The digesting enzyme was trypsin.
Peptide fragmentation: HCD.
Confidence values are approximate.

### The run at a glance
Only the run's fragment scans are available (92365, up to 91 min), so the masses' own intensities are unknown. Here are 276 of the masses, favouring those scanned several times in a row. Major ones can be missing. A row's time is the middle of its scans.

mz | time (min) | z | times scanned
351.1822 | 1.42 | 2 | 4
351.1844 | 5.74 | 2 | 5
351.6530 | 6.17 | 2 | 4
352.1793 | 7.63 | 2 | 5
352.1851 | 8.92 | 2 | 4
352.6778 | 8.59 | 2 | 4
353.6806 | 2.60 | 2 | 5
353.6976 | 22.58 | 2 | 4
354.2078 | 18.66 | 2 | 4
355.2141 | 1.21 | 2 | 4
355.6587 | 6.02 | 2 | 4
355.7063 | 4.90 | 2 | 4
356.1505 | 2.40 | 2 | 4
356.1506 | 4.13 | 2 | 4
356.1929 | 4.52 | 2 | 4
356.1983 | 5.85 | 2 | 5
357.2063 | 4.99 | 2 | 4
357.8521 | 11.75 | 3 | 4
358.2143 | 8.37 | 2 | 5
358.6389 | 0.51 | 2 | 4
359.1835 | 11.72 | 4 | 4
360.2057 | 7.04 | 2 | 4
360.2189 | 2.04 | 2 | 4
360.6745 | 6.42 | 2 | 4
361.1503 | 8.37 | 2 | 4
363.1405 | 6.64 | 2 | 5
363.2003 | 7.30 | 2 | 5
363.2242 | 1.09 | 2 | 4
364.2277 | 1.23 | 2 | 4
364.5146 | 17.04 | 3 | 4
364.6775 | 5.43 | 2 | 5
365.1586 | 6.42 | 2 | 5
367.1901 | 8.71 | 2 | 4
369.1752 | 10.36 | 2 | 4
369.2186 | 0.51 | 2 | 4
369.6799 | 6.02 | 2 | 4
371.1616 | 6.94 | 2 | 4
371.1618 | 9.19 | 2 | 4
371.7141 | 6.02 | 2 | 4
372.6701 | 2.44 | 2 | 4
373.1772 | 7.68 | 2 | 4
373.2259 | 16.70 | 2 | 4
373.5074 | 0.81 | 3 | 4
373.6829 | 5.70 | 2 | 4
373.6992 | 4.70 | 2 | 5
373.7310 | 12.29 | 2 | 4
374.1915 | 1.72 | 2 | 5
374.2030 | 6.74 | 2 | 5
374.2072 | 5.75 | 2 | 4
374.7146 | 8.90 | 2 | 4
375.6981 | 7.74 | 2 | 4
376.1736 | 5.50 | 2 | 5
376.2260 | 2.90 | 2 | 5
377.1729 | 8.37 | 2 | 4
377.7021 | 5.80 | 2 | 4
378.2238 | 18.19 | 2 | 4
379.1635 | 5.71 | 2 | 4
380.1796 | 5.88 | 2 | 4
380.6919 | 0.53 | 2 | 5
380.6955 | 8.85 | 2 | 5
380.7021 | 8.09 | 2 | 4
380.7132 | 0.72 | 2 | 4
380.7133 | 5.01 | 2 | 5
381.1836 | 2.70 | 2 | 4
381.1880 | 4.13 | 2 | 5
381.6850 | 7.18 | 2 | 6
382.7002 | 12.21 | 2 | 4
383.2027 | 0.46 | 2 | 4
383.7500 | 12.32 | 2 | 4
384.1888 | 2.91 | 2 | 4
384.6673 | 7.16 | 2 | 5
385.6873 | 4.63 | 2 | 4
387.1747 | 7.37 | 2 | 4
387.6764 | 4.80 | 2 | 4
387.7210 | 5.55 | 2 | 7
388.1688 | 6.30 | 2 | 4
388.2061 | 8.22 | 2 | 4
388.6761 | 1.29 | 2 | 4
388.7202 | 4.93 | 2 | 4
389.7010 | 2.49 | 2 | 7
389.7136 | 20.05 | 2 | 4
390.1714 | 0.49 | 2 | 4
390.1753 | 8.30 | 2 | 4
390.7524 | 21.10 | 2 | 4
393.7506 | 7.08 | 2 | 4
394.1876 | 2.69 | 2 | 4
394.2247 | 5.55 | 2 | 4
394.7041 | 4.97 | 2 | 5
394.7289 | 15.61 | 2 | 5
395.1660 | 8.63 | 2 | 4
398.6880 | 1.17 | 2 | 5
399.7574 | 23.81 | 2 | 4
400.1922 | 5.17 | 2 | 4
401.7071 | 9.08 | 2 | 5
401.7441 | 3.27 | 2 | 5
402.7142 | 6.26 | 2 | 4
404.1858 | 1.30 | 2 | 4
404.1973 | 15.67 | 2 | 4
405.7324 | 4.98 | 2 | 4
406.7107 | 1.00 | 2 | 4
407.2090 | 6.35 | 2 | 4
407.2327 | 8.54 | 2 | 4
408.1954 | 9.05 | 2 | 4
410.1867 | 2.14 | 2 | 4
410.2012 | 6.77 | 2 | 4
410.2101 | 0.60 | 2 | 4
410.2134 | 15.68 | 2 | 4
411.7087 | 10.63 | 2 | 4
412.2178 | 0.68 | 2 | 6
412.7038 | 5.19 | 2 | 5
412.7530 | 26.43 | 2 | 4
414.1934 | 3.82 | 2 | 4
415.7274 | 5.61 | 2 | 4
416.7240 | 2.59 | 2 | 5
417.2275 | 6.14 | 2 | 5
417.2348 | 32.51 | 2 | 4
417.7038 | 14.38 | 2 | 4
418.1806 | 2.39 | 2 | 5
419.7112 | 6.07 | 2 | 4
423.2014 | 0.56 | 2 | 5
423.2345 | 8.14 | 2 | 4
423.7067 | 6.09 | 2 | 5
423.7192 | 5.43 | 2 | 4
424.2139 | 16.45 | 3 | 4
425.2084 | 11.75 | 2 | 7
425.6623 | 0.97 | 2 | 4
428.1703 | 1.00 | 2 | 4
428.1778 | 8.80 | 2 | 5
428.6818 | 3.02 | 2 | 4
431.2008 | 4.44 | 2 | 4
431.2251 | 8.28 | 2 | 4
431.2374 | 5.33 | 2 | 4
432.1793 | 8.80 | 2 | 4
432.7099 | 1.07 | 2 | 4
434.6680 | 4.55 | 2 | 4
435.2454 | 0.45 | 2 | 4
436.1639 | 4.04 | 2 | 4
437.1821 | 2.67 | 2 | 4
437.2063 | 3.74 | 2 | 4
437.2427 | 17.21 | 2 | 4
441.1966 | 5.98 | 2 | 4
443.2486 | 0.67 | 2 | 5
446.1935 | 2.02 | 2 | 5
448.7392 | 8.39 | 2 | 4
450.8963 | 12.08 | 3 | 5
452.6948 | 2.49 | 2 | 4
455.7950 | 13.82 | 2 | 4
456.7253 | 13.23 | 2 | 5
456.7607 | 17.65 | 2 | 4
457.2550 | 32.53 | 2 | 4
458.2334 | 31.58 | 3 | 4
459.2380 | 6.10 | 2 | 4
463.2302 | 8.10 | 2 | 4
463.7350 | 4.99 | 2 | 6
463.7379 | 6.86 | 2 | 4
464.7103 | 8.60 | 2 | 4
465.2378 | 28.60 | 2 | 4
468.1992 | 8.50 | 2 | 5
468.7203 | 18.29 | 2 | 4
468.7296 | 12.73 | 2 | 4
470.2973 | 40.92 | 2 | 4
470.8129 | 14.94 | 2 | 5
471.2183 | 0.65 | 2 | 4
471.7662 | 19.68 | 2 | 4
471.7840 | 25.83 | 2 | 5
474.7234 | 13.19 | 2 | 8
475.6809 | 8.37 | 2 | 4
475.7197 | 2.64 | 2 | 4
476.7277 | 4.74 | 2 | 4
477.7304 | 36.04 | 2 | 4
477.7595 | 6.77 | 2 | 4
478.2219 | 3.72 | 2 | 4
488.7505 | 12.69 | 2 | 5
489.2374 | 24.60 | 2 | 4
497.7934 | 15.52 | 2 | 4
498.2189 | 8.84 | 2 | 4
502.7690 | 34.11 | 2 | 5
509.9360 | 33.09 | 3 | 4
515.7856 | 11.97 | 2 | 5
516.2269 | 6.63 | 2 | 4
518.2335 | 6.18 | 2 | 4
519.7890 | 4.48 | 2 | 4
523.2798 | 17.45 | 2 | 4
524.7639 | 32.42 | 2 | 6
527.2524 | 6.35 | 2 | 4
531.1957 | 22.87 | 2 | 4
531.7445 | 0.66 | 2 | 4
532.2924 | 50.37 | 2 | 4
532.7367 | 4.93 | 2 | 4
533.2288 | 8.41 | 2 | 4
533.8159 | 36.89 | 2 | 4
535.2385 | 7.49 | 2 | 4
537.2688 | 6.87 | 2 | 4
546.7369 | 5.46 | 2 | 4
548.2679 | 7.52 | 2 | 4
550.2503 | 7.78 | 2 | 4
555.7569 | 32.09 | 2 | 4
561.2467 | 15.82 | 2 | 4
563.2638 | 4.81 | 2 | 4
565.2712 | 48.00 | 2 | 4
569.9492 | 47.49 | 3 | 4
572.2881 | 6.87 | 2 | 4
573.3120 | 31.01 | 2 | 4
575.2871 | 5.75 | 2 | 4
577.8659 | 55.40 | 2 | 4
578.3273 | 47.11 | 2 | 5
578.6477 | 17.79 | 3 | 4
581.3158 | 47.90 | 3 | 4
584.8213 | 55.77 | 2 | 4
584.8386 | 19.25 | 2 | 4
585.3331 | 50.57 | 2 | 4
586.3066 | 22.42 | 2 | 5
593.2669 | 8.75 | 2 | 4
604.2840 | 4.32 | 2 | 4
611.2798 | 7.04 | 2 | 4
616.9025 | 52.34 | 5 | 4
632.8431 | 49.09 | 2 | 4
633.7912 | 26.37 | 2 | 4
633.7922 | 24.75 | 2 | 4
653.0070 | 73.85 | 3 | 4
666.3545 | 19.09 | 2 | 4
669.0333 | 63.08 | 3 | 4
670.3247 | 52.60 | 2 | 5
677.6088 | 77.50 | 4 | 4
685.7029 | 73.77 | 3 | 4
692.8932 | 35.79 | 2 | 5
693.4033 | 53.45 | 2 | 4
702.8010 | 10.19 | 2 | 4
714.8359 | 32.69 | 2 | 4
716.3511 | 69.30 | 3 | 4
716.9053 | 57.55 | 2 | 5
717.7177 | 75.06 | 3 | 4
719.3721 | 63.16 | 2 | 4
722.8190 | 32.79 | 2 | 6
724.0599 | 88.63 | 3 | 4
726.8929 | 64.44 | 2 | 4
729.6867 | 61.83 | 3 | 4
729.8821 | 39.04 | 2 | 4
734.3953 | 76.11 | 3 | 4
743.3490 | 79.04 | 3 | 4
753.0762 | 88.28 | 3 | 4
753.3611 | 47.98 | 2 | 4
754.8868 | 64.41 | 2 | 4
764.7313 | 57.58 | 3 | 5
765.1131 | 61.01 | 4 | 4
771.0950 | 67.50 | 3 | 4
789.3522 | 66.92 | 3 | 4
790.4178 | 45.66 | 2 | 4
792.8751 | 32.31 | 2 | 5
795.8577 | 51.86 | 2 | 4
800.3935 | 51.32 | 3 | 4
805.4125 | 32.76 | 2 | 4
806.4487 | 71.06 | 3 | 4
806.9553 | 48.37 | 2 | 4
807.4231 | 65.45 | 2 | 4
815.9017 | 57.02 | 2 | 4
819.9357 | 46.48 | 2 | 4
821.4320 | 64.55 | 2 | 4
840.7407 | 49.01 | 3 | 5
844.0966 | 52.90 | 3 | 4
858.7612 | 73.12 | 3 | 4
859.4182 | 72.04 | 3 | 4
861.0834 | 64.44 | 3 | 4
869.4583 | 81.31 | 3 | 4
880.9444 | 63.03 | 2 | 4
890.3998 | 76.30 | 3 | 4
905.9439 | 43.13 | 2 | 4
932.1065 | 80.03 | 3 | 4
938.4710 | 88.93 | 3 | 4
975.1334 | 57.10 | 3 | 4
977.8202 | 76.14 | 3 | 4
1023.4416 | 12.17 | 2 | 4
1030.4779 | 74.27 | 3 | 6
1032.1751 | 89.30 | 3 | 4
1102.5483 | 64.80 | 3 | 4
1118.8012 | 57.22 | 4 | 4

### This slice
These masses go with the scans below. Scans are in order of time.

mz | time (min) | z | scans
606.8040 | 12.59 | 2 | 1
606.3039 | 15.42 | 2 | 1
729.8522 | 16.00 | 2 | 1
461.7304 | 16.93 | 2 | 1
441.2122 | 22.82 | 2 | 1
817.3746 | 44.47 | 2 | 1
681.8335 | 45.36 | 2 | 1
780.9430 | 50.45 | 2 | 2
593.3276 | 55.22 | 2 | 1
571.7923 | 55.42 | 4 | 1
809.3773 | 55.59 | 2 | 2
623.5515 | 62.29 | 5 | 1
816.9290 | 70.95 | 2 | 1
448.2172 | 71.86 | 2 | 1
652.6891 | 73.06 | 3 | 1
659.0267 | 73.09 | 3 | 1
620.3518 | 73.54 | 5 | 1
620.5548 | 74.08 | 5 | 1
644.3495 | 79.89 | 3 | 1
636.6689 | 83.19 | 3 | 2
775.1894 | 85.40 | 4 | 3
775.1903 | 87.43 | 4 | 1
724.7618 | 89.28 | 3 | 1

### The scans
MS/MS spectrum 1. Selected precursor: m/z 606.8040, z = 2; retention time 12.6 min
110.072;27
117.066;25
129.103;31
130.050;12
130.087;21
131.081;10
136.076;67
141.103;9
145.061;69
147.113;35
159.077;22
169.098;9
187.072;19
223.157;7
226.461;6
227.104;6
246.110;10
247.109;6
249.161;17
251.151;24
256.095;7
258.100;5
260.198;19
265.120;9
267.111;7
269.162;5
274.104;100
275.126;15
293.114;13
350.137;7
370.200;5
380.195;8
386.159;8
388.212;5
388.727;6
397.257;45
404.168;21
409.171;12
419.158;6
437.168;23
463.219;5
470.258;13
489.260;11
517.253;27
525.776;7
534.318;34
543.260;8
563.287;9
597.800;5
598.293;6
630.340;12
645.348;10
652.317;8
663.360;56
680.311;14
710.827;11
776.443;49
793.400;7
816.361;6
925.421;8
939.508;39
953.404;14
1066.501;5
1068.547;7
Annotated peaks:
y1: 147.113
y2: 260.198
y3: 397.257
y4: 534.318
y5: 663.360
y6: 776.443
y6(2+): 388.727
y7: 939.508
y7(2+): 470.258
y8: 1068.547
y9(2+): 563.287
b2: 145.061
b3: 274.104
b4: 437.168
b7: 816.361
b9: 1066.501
y1-18: 129.103
y1-17: 130.087
y5-18: 645.348
y8-18(2+): 525.776
b3-18: 256.095
b4-18: 419.158
a2: 117.066
a3: 246.110
a4: 409.171
precursor-18(2+): 597.800
precursor-17(2+): 598.293
internal GE-28: 159.077
internal GE: 187.072
internal HL-28: 223.157
internal HL: 251.151
internal EY-28: 265.120
internal EH: 267.111
internal HH: 275.126
internal EY: 293.114
internal GEY: 350.137
internal IEH: 380.195
internal EHH-18: 386.159
internal HHL: 388.212
internal EHH: 404.168
internal GEYI: 463.219
internal IEHH: 517.253
internal YIEH: 543.260
imm. H: 110.072
imm. Y: 136.076
Rank 1: SGEYIEHHLK, probability 99%

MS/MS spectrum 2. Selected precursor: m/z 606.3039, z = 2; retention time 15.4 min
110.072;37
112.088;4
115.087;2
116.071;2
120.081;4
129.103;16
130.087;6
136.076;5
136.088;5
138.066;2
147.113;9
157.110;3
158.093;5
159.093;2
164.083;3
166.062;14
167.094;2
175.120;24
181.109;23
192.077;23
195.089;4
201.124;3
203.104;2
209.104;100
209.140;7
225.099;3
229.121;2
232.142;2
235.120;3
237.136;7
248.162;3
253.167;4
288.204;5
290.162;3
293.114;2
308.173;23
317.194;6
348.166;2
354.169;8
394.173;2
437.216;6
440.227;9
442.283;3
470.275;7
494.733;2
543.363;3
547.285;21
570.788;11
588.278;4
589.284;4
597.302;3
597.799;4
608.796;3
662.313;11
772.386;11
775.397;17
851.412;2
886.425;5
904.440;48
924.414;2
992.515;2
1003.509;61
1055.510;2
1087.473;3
Annotated peaks:
y1: 175.120
y3: 317.194
y5: 547.285
y6: 662.313
y7: 775.397
y8: 904.440
y9: 1003.509
y10(2+): 570.788
b2: 209.104
b3: 308.173
b4: 437.216
y1-18: 157.110
y1-17: 158.093
y8-18: 886.425
b3-18: 290.162
a2: 181.109
precursor-18(2+): 597.302
precursor-17(2+): 597.799
internal VE-28: 201.124
internal HV-28: 209.140
internal VE: 229.121
internal HV: 237.136
imm. H: 110.072
imm. R-17: 112.088
Rank 1: AHVEIDTEAAR, probability 99%

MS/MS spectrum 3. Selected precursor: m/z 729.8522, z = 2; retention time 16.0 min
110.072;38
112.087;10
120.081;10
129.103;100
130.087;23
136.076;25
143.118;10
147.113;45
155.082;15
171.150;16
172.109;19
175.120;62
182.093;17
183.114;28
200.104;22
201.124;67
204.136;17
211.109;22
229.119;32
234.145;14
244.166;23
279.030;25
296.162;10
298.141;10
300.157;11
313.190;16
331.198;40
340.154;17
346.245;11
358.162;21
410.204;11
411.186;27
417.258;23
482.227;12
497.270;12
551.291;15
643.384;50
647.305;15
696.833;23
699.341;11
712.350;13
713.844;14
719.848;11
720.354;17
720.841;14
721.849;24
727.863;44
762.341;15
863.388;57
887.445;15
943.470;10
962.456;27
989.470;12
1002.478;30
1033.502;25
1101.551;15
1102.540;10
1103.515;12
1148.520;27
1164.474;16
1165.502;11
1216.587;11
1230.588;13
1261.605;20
Annotated peaks:
y1: 147.113
y3: 346.245
y6: 643.384
y8: 887.445
y9: 1002.478
y10: 1101.551
y11: 1230.588
b2: 229.119
b3: 358.162
y1-18: 129.103
y1-17: 130.087
y6-18(2+): 313.190
b2-18: 211.109
b3-18: 340.154
a2: 201.124
precursor-18(2+): 720.841
internal PAE: 298.141
internal PAEAK: 497.270
Rank 1: EVEVDEDPAEAKK, probability 99%

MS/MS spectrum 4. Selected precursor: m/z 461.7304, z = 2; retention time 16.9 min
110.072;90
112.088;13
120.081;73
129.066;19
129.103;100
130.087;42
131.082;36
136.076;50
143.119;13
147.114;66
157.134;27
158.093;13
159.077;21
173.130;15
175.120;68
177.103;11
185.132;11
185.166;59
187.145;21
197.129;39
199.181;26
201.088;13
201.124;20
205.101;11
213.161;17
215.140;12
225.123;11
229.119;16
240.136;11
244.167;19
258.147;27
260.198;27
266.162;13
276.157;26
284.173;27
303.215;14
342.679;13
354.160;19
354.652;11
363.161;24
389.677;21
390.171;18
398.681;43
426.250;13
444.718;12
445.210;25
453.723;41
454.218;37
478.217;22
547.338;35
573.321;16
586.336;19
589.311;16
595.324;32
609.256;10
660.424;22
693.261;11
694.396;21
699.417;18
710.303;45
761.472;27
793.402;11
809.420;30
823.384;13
Annotated peaks:
y1: 147.114
y2: 276.157
y4: 478.217
y5: 609.256
y6: 710.303
y7: 823.384
b2: 213.161
y1-18: 129.103
y1-17: 130.087
y2-18: 258.147
a2: 185.166
Rank 1: VLTMSDEK, probability 99%

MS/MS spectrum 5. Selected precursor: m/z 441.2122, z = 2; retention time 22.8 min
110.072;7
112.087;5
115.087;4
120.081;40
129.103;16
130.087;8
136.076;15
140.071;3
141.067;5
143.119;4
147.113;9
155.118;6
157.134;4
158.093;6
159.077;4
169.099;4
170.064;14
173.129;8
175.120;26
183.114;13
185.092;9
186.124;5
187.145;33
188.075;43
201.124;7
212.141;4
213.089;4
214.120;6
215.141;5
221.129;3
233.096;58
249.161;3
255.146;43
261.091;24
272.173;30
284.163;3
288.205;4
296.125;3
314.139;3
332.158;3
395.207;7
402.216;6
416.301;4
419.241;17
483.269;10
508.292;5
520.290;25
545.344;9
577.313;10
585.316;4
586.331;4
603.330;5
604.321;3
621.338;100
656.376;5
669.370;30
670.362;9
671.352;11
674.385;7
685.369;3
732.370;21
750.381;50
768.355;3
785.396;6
Annotated peaks:
y1: 175.120
y2: 272.173
y3: 419.241
y4: 520.290
y5: 621.338
y6: 750.381
b2: 261.091
y1-17: 158.093
y2-17: 255.146
y3-17: 402.216
y5-18: 603.330
y6-18: 732.370
a2: 233.096
imm. R-17: 112.087
imm. F: 120.081
Rank 1: METTFPR, probability 99%

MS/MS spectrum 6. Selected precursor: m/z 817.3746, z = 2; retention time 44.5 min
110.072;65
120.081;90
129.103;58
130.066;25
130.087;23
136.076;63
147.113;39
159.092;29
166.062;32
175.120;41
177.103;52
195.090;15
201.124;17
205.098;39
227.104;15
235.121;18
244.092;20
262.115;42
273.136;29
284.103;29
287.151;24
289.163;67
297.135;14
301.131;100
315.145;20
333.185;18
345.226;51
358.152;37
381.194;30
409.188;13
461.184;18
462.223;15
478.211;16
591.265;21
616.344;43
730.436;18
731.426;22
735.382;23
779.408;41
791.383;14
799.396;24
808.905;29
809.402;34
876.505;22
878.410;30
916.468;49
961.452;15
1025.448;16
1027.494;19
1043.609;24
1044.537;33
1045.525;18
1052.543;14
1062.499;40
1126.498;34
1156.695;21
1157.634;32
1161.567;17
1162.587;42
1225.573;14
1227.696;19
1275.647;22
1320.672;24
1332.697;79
Annotated peaks:
y1: 147.113
y4: 462.223
y5: 591.265
y7: 791.383
y8: 878.410
y9: 1025.448
y10: 1126.498
y11: 1225.573
b2: 205.098
b3: 262.115
b4: 409.188
y1-18: 129.103
y1-17: 130.087
y9-64: 961.452
y10-64: 1062.499
y11-64: 1161.567
a2: 177.103
a4: 381.194
imm. F: 120.081
Rank 1: GFGFVTM(+15.99)STVEEADK, probability 99%
Another precursor seems to contribute: QWYLQHYGVDIGR, charge 2, m/z 817.91; its peaks: y1 175.120, b2 315.145, y3 345.226, b3 478.211, y6 616.344, y7 779.408, y8 916.468, y11 1320.672

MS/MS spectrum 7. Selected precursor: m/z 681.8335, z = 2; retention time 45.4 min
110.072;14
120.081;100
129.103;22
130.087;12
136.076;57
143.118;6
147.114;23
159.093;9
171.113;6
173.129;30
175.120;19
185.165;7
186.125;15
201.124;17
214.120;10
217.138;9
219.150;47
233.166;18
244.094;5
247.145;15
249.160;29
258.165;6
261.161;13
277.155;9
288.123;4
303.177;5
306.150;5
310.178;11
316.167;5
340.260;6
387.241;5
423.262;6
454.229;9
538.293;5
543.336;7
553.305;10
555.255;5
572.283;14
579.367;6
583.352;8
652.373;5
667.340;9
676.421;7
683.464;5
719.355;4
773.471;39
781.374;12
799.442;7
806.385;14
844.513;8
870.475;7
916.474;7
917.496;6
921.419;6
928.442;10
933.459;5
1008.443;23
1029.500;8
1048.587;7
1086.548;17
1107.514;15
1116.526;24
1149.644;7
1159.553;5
Annotated peaks:
y1: 147.114
y2: 310.178
y3: 423.262
y4: 538.293
y5: 667.340
y6: 781.374
y7: 928.442
y8: 1029.500
y9: 1116.526
b2: 247.145
y1-18: 129.103
y1-17: 130.087
b3-18: 316.167
a2: 219.150
imm. F: 120.081
imm. Y: 136.076
Rank 1: VFSTFNEDLYK, probability 99%

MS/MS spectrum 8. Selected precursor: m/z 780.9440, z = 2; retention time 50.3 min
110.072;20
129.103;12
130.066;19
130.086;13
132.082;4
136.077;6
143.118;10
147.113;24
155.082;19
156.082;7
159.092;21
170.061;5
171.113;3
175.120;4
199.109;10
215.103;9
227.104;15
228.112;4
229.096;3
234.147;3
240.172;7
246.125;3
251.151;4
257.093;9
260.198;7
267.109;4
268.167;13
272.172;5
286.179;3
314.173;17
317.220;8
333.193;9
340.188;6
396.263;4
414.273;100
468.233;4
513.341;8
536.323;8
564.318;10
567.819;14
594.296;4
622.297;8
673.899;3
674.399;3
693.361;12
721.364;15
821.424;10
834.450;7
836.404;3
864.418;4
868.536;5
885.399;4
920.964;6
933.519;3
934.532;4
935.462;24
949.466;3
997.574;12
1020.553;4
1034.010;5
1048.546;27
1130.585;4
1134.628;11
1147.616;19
Annotated peaks:
y1: 147.113
y2: 260.198
y3: 317.220
y4: 414.273
y5: 513.341
y8: 868.536
y9: 997.574
y10: 1134.628
y10(2+): 567.819
y12(2+): 673.899
b2: 215.103
b3: 314.173
b5: 564.318
b6: 693.361
b7: 821.424
b8: 935.462
b8(2+): 468.233
b9: 1048.546
b10: 1147.616
y1-18: 129.103
y1-17: 130.086
y4-18: 396.263
b10-17: 1130.585
a3: 286.179
a5: 536.323
a9: 1020.553
internal GI-28: 143.118
internal PG: 155.082
internal GI: 171.113
internal LH: 251.151
internal HE: 267.109
internal PGI: 268.167
imm. H: 110.072
y12(2+) M+1: 674.399
Rank 1: VDVLHEQNIVPGIK, probability 99%

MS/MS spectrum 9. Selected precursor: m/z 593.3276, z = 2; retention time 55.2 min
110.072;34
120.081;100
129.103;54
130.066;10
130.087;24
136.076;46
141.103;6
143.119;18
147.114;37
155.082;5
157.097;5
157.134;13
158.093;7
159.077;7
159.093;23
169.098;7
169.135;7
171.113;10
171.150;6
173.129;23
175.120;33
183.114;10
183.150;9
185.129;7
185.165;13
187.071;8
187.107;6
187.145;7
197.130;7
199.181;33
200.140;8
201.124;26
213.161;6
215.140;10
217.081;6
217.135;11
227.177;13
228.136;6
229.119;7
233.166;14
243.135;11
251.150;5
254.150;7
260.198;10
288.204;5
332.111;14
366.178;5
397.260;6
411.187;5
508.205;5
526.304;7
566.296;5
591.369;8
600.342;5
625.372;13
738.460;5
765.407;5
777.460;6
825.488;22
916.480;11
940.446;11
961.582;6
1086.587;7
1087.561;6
Annotated peaks:
y1: 175.120
y2: 288.204
y8: 916.480
y10: 1086.587
b2: 157.097
y1-17: 158.093
a2: 129.103
Rank 1: VGLDDADVLIR, probability 90%

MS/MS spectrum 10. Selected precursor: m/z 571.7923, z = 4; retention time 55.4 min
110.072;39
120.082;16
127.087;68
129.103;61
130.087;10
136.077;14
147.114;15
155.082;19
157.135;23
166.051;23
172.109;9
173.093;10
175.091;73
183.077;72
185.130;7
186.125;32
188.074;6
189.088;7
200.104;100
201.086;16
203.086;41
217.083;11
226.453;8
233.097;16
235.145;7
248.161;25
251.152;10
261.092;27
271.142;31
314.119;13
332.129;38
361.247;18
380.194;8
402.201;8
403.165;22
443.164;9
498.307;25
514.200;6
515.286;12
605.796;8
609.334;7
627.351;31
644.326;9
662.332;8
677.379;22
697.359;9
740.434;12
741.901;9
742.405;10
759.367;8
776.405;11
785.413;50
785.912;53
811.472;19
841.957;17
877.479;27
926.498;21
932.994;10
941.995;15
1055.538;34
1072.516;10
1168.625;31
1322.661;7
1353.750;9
Annotated peaks:
y1: 147.114
y2: 248.161
y3: 361.247
y4: 498.307
y5: 627.351
y6: 740.434
y7: 811.472
y8: 926.498
y9: 1055.538
y10: 1168.625
y12: 1353.750
y12(2+): 677.379
y13(2+): 741.901
y14(2+): 785.413
y15(2+): 841.957
y16(2+): 877.479
y17(2+): 941.995
b2: 200.104
b3: 271.142
y1-18: 129.103
y1-17: 130.087
y5-18: 609.334
y14-18(2+): 776.405
y17-18(2+): 932.994
b2-17: 183.077
b5-17: 514.200
a2: 172.109
internal AI-28: 157.135
internal EA-28: 173.093
internal AM-28: 175.091
internal AI: 185.130
internal GK: 186.125
internal SE-28: 189.088
internal EA: 201.086
internal AM: 203.086
internal SE: 217.083
internal ME-28: 233.097
internal HL: 251.152
internal ME: 261.092
internal AME-18: 314.119
internal AME: 332.129
internal IEH: 380.194
internal SEGK: 402.201
internal AMEA: 403.165
imm. H: 110.072
y13(2+) M+1: 742.405
y14(2+) M+1: 785.912
Rank 1: AQAMEAISEGKLEDAIEHLTK, probability 99%

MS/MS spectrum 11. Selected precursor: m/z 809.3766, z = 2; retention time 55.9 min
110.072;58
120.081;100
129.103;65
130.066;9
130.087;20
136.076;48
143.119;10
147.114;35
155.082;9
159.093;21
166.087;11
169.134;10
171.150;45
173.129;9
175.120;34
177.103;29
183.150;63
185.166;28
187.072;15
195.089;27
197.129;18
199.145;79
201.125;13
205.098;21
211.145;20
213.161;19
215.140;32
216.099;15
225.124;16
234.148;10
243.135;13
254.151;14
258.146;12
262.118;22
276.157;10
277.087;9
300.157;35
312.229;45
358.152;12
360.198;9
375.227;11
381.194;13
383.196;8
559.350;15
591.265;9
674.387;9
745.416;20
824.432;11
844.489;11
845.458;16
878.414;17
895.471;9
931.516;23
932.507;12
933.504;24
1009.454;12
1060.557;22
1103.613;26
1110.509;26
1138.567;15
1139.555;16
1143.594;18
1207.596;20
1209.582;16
Against scan 6, the neutral mass is about 16.00 Da lighter. Shared peaks include scan 6's b2, b3, y1, y5 and y8. Moved by the same mass: that scan's y9 to 1009.454, y10 to 1110.509, y11 to 1209.582.
Annotated peaks:
y1: 147.114
y5: 591.265
y8: 878.414
y9: 1009.454
y10: 1110.509
y11: 1209.582
b2: 205.098
b3: 262.118
y1-18: 129.103
y1-17: 130.087
a2: 177.103
imm. F: 120.081
Rank 1: GFGFVTMSTVEEADK, probability 99%

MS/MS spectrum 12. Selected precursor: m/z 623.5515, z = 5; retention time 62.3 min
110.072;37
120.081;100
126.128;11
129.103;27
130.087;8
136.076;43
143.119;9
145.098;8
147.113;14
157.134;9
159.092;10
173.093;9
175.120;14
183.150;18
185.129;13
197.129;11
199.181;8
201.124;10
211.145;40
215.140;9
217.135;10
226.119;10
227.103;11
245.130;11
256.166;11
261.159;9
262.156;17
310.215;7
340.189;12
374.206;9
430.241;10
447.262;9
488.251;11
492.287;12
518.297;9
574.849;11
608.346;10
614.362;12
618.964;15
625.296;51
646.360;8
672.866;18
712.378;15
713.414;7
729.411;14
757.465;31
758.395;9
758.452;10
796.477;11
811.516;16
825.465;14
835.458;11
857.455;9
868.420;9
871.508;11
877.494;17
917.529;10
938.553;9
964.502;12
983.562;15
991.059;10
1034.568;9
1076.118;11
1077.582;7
Annotated peaks:
y1: 147.113
y5: 447.262
y6: 518.297
y7: 646.360
b2: 173.093
b17(2+): 917.529
b18(2+): 991.059
b20(2+): 1076.118
y1-18: 129.103
y1-17: 130.087
y5-17: 430.241
a2: 145.098
imm. H: 110.072
imm. F: 120.081
Rank 1: ATLQLAEIKHARLAM(+15.99)VAFLGFAVQAAATGK, probability 90%

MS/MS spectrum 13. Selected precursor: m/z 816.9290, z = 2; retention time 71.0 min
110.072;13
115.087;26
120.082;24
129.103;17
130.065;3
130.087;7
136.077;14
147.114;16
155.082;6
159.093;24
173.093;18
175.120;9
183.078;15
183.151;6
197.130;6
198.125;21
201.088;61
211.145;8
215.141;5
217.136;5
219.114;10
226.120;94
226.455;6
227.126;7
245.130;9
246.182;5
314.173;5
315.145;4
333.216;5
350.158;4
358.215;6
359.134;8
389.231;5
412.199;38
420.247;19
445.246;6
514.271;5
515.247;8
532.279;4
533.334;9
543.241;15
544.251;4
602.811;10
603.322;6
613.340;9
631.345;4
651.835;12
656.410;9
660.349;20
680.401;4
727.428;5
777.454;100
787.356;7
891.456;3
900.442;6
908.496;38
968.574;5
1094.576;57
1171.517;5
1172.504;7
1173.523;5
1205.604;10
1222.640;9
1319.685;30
Annotated peaks:
y1: 147.114
y2: 246.182
y3: 333.216
y4: 420.247
y5: 533.334
y6: 680.401
y7: 777.454
y7(2+): 389.231
y8: 908.496
y9: 1094.576
y10: 1222.640
y11: 1319.685
y11(2+): 660.349
b2: 201.088
b3: 314.173
y1-18: 129.103
y1-17: 130.087
y10-17: 1205.604
y10-18(2+): 602.811
y11-17(2+): 651.835
b2-18: 183.078
a2: 173.093
internal IP-28: 183.151
internal PQ-28: 198.125
internal IP: 211.145
internal PF-28: 217.136
internal PQ: 226.120
internal PF: 245.130
internal QW: 315.145
internal PFI: 358.215
internal PQW: 412.199
internal PFIS: 445.246
internal PFISS: 532.279
internal PQWM: 543.241
internal PFISSV: 631.345
imm. F: 120.082
imm. W: 159.093
Rank 1: EAIPQWMPFISSVK, probability 99%

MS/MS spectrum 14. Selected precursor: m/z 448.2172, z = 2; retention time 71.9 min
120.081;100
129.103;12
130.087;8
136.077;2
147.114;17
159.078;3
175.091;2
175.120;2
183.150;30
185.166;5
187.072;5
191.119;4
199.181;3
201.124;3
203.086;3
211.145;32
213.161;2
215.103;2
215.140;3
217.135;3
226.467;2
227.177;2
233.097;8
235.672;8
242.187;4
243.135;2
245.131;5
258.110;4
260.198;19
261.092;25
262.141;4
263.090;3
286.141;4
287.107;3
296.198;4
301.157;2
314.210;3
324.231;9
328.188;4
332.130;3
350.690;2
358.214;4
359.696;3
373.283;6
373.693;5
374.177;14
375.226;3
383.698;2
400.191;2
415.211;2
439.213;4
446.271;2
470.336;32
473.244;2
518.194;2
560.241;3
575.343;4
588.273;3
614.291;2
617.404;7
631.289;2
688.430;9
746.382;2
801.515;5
Annotated peaks:
y1: 147.114
y2: 260.198
y3: 375.226
b2: 261.092
y1-18: 129.103
y1-17: 130.087
y2-18: 242.187
y6-18: 746.382
y6-18(2+): 373.693
y6-17(2+): 374.177
a2: 233.097
precursor-18(2+): 439.213
Rank 1: MEM(+15.99)LDLK, probability 60%; or other, probability 40%

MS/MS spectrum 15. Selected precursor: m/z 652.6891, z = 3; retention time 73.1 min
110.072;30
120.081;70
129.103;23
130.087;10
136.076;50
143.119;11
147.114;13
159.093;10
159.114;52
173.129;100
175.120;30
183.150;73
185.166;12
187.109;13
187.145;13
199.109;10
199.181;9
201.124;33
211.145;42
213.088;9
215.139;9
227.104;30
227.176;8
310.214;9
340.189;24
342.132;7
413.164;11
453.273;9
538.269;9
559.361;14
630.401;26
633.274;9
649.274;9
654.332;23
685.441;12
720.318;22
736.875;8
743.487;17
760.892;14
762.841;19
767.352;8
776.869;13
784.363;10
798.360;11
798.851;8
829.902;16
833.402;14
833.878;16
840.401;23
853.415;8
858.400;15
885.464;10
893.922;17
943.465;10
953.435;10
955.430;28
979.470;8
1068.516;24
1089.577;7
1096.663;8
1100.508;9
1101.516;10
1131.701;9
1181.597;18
Annotated peaks:
y1: 175.120
y5: 559.361
y6: 630.401
y7: 743.487
y10: 1131.701
b2: 187.109
b9: 953.435
b10: 1100.508
a2: 159.114
imm. H: 110.072
imm. F: 120.081
b10 M+1: 1101.516
Rank 1: SVDDASHLQFLLAASILR, probability 90%

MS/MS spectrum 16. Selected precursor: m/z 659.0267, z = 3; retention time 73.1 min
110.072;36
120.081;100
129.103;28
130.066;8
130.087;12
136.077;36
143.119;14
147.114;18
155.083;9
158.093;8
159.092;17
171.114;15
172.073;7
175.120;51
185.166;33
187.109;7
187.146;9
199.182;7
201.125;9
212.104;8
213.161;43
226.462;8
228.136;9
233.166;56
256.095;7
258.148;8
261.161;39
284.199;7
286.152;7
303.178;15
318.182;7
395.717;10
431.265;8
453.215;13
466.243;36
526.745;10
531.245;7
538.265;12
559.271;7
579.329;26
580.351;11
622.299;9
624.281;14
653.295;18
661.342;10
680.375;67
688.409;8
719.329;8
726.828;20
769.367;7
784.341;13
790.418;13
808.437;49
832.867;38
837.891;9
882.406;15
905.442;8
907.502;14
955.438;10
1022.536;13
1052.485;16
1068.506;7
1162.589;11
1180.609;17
Annotated peaks:
y1: 175.120
y3: 303.178
y6: 622.299
y7: 769.367
y9: 955.438
y10: 1052.485
y10(2+): 526.745
b2: 171.114
y1-17: 158.093
y3-17: 286.152
a2: 143.119
imm. F: 120.081
Rank 1: IGQLVILSVPGEFSTMAGR, probability 80%; or other, probability 20%

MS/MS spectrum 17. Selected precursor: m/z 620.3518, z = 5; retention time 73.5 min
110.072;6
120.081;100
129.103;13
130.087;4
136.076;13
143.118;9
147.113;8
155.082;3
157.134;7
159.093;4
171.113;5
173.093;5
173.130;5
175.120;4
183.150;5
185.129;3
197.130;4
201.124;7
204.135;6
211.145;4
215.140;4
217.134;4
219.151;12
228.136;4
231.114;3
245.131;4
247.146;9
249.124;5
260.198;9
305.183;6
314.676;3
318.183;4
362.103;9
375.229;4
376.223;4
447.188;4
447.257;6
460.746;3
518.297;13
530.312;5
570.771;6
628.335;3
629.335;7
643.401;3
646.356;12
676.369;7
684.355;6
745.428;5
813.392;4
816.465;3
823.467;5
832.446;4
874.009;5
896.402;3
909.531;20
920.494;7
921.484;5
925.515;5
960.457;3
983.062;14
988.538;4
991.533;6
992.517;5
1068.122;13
Compared with scan 12, this peptide measures about 16.00 Da lighter. The peaks in common include that scan's b2, y1, y5, y6 and y7. Shifted by that mass, divided by the ion's charge: scan 12's b17(2+) to 909.531, b18(2+) to 983.062, b20(2+) to 1068.122.
Annotated peaks:
y1: 147.113
y2: 204.135
y3: 305.183
y4: 376.223
y5: 447.257
y6: 518.297
y7: 646.356
y8: 745.428
y9: 816.465
y14(2+): 676.369
b2: 173.093
b16(2+): 874.009
b17(2+): 909.531
b18(2+): 983.062
b20(2+): 1068.122
y1-18: 129.103
y1-17: 130.087
y7-17: 629.335
y7-18(2+): 314.676
y20-17(2+): 988.538
b2-18: 155.082
b8-17: 823.467
internal VA-28: 143.118
internal LA-28: 157.134
internal VA: 171.113
internal LA: 185.129
internal TL-18: 197.130
internal TL: 215.140
internal VQ: 228.136
internal VAF: 318.183
imm. H: 110.072
imm. F: 120.081
Rank 1: ATLQLAEIKHARLAMVAFLGFAVQAAATGK, probability 90%

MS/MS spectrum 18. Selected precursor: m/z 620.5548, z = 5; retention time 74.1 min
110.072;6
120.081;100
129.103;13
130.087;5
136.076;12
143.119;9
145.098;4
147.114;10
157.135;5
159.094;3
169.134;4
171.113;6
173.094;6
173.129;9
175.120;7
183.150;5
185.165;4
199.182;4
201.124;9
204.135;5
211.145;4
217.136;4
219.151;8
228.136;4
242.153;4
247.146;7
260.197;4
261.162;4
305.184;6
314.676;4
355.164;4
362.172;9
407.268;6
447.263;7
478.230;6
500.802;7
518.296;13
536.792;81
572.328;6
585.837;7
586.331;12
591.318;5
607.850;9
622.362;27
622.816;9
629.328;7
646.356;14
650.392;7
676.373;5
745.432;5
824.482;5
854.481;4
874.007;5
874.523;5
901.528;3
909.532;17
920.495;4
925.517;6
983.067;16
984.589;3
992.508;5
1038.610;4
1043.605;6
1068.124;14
Annotated peaks:
y1: 147.114
y2: 204.135
y3: 305.184
y5: 447.263
y6: 518.296
y7: 646.356
y8: 745.432
y14(2+): 676.373
b2: 173.094
b15(2+): 824.482
b16(2+): 874.007
b17(2+): 909.532
b18(2+): 983.067
b20(2+): 1068.124
y1-18: 129.103
y1-17: 130.087
y7-17: 629.328
y7-18(2+): 314.676
a2: 145.098
internal VA-28: 143.119
internal VA: 171.113
internal VQ: 228.136
internal LQ: 242.153
internal FL: 261.162
imm. H: 110.072
imm. F: 120.081
Rank 1: ATLQLAEIKHARLAMVAFLGFAVQAAATGK picked at isotope +1, probability 90%

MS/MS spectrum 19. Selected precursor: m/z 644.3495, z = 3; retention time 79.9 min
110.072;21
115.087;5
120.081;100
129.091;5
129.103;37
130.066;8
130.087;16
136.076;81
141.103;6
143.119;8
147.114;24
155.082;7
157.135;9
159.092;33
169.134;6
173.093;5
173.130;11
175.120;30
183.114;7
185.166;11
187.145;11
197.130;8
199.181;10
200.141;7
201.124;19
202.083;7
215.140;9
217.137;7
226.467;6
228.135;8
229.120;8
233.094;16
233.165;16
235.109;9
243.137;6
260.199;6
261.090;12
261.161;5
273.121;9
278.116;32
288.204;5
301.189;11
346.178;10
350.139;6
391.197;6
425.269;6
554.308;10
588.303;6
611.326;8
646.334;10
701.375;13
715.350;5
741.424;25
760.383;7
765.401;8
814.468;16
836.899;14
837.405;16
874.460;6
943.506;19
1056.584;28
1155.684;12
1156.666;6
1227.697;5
Annotated peaks:
y1: 175.120
y2: 288.204
y3: 425.269
y4: 554.308
y5: 701.375
y6: 814.468
y7: 943.506
y8: 1056.584
b2: 278.116
b3: 391.197
b2-17: 261.090
internal NL-28: 200.141
internal NS: 202.083
internal LE-28: 215.140
internal NL: 228.135
internal LF-28: 233.165
internal LE: 243.137
internal LF: 261.161
internal NSA: 273.121
imm. H: 110.072
imm. F: 120.081
imm. Y: 136.076
Rank 1: YNLLNSAVLELFEHIR, probability 99%

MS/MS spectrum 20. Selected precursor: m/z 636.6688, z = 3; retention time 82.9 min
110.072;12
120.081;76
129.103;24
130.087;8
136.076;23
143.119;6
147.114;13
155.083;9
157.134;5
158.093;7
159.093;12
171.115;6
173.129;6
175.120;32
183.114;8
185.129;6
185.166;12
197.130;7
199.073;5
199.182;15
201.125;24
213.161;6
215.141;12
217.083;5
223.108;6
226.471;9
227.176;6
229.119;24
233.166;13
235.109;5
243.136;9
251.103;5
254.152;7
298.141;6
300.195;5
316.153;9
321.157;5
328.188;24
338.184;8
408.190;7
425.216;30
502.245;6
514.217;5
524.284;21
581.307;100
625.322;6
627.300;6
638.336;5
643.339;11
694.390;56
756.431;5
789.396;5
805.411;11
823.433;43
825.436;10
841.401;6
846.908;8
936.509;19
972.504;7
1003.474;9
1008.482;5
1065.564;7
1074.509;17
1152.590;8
Annotated peaks:
y1: 175.120
y2: 338.184
y3: 425.216
y4: 524.284
y5: 581.307
y6: 694.390
y7: 823.433
y9: 1065.564
y10: 1152.590
b2: 229.119
b3: 328.188
y1-17: 158.093
y2-17: 321.157
y3-17: 408.190
b6-18: 625.322
b8-18: 825.436
a2: 201.125
a3: 300.195
internal LG-28: 143.119
internal LG: 171.115
internal VL-28: 185.166
internal SE-18: 199.073
internal VL: 213.161
internal EI-28: 215.141
internal SE: 217.083
internal SY-28: 223.108
internal EI: 243.136
internal SY: 251.103
internal LSD-18: 298.141
internal LSD: 316.153
imm. Y: 136.076
Rank 1: LDVLSDLSEIELGVSYR, probability 99%

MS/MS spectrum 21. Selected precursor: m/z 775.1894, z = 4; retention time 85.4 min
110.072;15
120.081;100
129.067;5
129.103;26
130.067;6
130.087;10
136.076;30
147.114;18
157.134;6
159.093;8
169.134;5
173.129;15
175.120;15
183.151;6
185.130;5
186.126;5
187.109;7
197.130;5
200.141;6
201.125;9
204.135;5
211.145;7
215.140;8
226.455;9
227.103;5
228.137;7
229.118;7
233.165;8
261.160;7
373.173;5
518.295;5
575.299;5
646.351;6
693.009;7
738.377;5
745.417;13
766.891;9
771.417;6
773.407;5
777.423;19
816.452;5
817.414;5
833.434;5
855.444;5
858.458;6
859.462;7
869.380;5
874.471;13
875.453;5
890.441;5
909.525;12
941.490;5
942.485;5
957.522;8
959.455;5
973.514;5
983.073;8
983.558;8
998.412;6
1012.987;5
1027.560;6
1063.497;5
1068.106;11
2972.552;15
The same neutral mass as scan 17, at another charge, but 12 min later. Recurring here: scan 17's b18(2+), b20(2+), y1, y2, y6, y7, y8 and y9.
Annotated peaks:
y1: 147.114
y2: 204.135
y6: 518.295
y7: 646.351
y8: 745.417
y9: 816.452
b17(2+): 909.525
b18(2+): 983.073
b20(2+): 1068.106
y1-18: 129.103
y1-17: 130.087
y2-18: 186.126
y2-17: 187.109
y18-18(2+): 874.471
imm. H: 110.072
imm. F: 120.081
Rank 1: ATLQLAEIKHARLAMVAFLGFAVQAAATGK, probability 90%

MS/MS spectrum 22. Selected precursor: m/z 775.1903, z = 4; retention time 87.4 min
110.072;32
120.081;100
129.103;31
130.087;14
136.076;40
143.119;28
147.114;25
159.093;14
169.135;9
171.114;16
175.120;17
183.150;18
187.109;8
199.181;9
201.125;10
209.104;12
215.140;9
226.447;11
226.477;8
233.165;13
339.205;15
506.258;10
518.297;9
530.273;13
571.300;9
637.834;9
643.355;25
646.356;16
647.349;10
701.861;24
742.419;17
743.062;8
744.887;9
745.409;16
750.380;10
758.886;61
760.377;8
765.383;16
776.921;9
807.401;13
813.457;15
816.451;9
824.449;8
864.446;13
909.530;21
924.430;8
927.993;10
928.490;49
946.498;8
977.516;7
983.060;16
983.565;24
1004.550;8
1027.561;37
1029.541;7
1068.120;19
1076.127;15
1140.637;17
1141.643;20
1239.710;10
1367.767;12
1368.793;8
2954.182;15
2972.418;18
The same precursor as scan 21, but 2 min later. Recurring here: that scan's b17(2+), b18(2+), b20(2+), y1, y6, y7 and y9.
Annotated peaks:
y1: 147.114
y6: 518.297
y7: 646.356
y9: 816.451
b17(2+): 909.530
b18(2+): 983.060
b20(2+): 1068.120
b21(2+): 1141.643
y1-18: 129.103
y1-17: 130.087
y2-17: 187.109
y10-17: 946.498
imm. H: 110.072
imm. F: 120.081
b18(2+) M+1: 983.565
Rank 1: ATLQLAEIKHARLAMVAFLGFAVQAAATGK, probability 90%

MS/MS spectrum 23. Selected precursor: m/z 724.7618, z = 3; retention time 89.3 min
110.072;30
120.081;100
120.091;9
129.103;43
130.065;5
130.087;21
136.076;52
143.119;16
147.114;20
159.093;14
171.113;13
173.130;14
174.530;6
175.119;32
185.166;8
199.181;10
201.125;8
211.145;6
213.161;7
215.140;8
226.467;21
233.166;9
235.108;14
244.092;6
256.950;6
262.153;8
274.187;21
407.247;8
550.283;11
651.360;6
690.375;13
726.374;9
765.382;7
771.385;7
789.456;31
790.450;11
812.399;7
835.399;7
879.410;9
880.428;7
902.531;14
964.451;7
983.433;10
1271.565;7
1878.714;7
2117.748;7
Annotated peaks: none made
Rank 1: none found

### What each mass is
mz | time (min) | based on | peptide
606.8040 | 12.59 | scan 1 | SGEYIEHHLK
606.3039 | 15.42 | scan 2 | AHVEIDTEAAR
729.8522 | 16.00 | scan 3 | EVEVDEDPAEAKK
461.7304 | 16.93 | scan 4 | VLTMSDEK
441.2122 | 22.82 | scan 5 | METTFPR
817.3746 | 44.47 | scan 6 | GFGFVTM(+15.99)STVEEADK
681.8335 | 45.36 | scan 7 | VFSTFNEDLYK
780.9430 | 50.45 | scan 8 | VDVLHEQNIVPGIK
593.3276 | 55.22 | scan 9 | VGLDDADVLIR
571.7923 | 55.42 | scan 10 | AQAMEAISEGKLEDAIEHLTK
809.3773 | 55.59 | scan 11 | GFGFVTMSTVEEADK
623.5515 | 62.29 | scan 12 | ATLQLAEIKHARLAM(+15.99)VAFLGFAVQAAATGK
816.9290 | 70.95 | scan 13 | EAIPQWMPFISSVK
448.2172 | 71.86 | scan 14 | MEM(+15.99)LDLK (uncertain)
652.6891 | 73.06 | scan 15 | SVDDASHLQFLLAASILR
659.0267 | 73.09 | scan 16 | IGQLVILSVPGEFSTMAGR (uncertain)
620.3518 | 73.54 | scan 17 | ATLQLAEIKHARLAMVAFLGFAVQAAATGK
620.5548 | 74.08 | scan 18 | ATLQLAEIKHARLAMVAFLGFAVQAAATGK picked at isotope +1
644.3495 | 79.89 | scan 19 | YNLLNSAVLELFEHIR
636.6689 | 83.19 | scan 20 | LDVLSDLSEIELGVSYR
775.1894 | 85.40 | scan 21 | ATLQLAEIKHARLAMVAFLGFAVQAAATGK
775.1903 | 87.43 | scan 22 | ATLQLAEIKHARLAMVAFLGFAVQAAATGK
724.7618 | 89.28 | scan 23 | unlabelled